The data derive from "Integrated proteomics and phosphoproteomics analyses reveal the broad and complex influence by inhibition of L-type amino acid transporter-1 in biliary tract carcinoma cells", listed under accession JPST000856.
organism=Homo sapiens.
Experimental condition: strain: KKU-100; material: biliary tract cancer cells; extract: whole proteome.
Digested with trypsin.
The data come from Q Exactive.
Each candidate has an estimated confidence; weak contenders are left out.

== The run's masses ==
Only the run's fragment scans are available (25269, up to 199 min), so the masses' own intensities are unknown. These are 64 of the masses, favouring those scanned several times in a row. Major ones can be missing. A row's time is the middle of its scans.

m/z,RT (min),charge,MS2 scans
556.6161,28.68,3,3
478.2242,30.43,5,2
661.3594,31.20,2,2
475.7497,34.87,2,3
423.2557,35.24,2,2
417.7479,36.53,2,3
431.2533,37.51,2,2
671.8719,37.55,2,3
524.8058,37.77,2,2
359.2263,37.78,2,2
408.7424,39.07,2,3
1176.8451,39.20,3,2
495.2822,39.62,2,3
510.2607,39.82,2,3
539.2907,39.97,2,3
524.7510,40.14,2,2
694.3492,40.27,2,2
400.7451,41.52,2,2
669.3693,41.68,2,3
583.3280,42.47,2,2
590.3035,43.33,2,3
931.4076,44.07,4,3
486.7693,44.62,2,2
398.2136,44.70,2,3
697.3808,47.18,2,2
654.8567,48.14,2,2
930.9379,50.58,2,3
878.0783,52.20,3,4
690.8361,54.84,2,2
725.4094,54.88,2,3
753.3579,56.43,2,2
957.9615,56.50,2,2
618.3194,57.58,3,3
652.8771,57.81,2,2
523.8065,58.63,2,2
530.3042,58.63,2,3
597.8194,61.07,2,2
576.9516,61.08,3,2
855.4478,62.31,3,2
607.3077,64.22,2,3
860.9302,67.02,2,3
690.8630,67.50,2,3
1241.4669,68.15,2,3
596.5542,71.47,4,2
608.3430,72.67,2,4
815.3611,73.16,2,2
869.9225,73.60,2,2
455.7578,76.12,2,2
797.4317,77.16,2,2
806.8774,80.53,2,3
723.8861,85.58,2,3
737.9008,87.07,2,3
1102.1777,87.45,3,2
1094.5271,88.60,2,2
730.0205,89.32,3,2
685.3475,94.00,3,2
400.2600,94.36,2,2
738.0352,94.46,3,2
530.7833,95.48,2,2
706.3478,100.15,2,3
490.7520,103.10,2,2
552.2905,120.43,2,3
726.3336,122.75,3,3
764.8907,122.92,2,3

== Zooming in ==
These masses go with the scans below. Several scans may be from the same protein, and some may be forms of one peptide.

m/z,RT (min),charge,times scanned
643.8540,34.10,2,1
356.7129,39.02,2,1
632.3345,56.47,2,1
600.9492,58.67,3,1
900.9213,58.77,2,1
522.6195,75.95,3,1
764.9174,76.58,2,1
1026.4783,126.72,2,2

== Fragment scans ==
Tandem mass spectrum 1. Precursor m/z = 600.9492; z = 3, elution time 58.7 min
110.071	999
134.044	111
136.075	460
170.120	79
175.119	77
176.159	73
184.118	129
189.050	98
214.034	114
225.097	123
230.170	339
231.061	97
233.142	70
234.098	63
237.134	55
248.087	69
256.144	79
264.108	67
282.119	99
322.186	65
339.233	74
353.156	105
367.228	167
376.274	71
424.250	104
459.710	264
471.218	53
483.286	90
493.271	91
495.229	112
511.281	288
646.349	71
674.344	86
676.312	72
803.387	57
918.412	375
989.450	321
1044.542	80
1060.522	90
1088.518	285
Putative peptide: [TMT6plex]-HGSYEDAVHSGALND, probability 0.99
Source protein: T-complex protein 1 subunit alpha (TCP1, P17987)
Assignments: immonium H 110.071, immonium Y 136.075, b6 918.412, tag ion 230.170, b7 989.450, b3 511.281, b8 1088.518, b6++ 459.710, b1 367.228, b1++ 184.118, int HS 225.097, b7++ 495.229, y1 134.044, int HSGA 353.156, b2 424.250, int HSG 282.119, y2-NH3 231.061, b3-H2O 493.271, a8 1060.522, a3 483.286, b4 674.344, b3++ 256.144, a1 339.233, b11-H2O++ 676.312, a4 646.349, y2 248.087, int HSG-H2O 264.108, b5 803.387, int VH 237.134, y5-H2O 471.218

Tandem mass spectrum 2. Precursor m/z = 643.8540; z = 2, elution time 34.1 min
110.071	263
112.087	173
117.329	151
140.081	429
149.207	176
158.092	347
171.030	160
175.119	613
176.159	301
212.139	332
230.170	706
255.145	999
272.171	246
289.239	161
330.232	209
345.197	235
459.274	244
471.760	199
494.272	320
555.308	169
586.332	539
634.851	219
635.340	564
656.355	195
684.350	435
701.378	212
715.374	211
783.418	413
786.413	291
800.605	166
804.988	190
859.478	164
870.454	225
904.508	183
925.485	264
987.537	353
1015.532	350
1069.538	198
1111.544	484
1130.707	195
Putative peptide: [TMT6plex]-N[Deamidated]RAEVSQPR, probability 0.99
Source protein: Ubiquitin-like modifier-activating enzyme 1 (UBA1, P22314)
Assignments: y2-NH3 255.145, tag ion 230.170, y1 175.119, p-NH3++ 635.340, y5 586.332, b4-NH3 684.350, b5-NH3 783.418, a7 987.537, b7 1015.532, y1-NH3 158.092, y7 786.413, y8-NH3 925.485, y2 272.171, b1 345.197, b6-NH3 870.454, p-H2O++ 634.851, b4 701.378, y6 715.374, y8++ 471.760, immonium R-NH3 112.087, b3-NH3 555.308

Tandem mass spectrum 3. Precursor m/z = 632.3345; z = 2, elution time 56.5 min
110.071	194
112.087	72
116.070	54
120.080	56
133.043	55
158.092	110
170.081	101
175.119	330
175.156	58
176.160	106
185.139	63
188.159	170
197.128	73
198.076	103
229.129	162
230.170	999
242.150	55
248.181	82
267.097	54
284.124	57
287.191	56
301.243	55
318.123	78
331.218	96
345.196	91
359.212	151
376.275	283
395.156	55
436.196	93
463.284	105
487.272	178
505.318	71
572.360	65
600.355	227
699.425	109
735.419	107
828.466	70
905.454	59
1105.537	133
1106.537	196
Putative peptide: [TMT6plex]-EQLVETC[Carbamidomethyl]R, probability 0.99
Source protein: Alpha-catulin (CTNNAL1, Q9UBT7)
Assignments: tag ion 230.170, y1 175.119, b3 600.355, b2 487.272, b1 359.212, y1-NH3 158.092, b4 699.425, a1 331.218, y3 436.196, y2-NH3 318.123, immonium R-NH3 112.087, b5 828.466, a3 572.360, y7 905.454, immonium C(cam) 133.043

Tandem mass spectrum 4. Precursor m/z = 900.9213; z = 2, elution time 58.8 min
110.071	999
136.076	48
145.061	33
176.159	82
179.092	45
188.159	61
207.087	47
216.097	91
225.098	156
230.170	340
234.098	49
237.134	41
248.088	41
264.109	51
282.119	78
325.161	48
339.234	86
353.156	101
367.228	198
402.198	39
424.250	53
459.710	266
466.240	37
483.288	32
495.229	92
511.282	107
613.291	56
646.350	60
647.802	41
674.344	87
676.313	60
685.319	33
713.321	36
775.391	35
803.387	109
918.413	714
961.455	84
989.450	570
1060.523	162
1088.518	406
The same neutral mass as scan 1, at another charge and at about the same time. Shared peaks include scan 1's b3, b4, b5, b6, b7, b7++, b8 and y2.
Putative peptide: [TMT6plex]-HGSYEDAVHSGALND, probability 0.99
Source protein: T-complex protein 1 subunit alpha (TCP1, P17987)
Assignments: immonium H 110.071, b6 918.413, b7 989.450, b8 1088.518, tag ion 230.170, b1 367.228, a8 1060.523, int HS 225.098, b5 803.387, b3 511.282, int HSGA 353.156, b7++ 495.229, int SGA 216.097, b4 674.344, a1 339.234, a7 961.455, int HSG 282.119, b11-H2O++ 676.313, a4 646.350, b9++ 613.291, b2 424.250, int HSG-H2O 264.109, immonium Y 136.076, int HS-H2O 207.087, int VH 237.134, b10-H2O++ 647.802, y2 248.088, y7 713.321, a5 775.391, int GS 145.061, b11++ 685.319, a3 483.288

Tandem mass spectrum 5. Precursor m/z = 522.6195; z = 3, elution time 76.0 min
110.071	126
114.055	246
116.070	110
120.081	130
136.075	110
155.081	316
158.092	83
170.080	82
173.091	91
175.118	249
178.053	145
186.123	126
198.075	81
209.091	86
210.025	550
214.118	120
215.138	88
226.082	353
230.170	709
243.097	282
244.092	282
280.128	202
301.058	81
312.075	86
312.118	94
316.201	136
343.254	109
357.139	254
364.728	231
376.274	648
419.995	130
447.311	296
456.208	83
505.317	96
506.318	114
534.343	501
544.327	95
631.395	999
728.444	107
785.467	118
Putative peptide: [Acetyl]-AENVVEPGPPSAK[TMT6plex], probability 0.99
Source protein: Histone acetyltransferase p300 (EP300, Q09472)
Assignments: y4 631.395, tag ion 230.170, y1 376.274, y3 534.343, int EN-H2O 226.082, int PG 155.081, y2 447.311, int EN 244.092, b2 243.097, b3 357.139, b1 114.055, y5++ 364.728, y4++ 316.201, int NV-CO 186.123, int NV 214.118, y6 785.467, y5 728.444, b4 456.208

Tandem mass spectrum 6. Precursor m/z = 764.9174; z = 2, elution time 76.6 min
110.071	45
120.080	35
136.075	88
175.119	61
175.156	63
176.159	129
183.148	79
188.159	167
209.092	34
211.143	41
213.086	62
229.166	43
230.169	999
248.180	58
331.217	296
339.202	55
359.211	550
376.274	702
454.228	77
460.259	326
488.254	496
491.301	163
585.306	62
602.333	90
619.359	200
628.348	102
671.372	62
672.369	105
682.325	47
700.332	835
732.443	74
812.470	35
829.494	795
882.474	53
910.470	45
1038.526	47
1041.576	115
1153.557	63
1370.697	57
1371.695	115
Putative peptide: [TMT6plex]-EEPDPLQDK[TMT6plex], probability 0.99
Source protein: Protein FAM210A (FAM210A, Q96ND0)
Assignments: tag ion 230.169, b4 700.332, y5 829.494, y1 376.274, b1 359.211, b2 488.254, a2 460.259, a1 331.217, y3 619.359, y2 491.301, y7 1041.576, y3-NH3 602.333, int PL-CO 183.148, int DPLQ 454.228, y4 732.443, b8 1153.557, int PD 213.086, b3 585.306, int PLQ 339.202, a6 882.474, b4-H2O 682.325, b7 1038.526, b6 910.470, int PL 211.143, y5-NH3 812.470

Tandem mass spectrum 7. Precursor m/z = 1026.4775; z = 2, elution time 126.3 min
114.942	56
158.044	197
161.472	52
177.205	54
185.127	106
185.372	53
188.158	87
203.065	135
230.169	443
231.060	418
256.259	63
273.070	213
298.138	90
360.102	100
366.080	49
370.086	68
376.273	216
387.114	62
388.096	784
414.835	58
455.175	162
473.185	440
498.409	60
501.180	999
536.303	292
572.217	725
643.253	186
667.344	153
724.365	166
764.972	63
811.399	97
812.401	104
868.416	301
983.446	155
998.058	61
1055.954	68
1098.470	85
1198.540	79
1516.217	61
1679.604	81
Putative peptide: unknown

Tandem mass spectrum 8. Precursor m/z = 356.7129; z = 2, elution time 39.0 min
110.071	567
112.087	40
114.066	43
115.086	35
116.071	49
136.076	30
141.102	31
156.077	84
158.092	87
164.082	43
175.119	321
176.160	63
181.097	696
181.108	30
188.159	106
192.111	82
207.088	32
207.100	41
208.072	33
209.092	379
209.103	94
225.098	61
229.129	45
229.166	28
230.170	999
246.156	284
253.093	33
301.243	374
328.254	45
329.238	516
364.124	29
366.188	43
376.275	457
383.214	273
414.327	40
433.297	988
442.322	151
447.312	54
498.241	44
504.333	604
Putative peptide: not identified

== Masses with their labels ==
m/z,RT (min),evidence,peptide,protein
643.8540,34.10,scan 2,[TMT6plex]-N[Deamidated]RAEVSQPR,UBA1
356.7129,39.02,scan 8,unknown,-
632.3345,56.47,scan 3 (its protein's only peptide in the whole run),[TMT6plex]-EQLVETC[Carbamidomethyl]R,CTNNAL1 (rests on one peptide)
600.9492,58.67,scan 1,[TMT6plex]-HGSYEDAVHSGALND,TCP1
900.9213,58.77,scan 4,[TMT6plex]-HGSYEDAVHSGALND,TCP1
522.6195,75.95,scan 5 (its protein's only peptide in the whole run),[Acetyl]-AENVVEPGPPSAK[TMT6plex],EP300 (rests on one peptide)
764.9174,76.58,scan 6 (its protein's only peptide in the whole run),[TMT6plex]-EEPDPLQDK[TMT6plex],FAM210A (rests on one peptide)
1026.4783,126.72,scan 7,unknown,-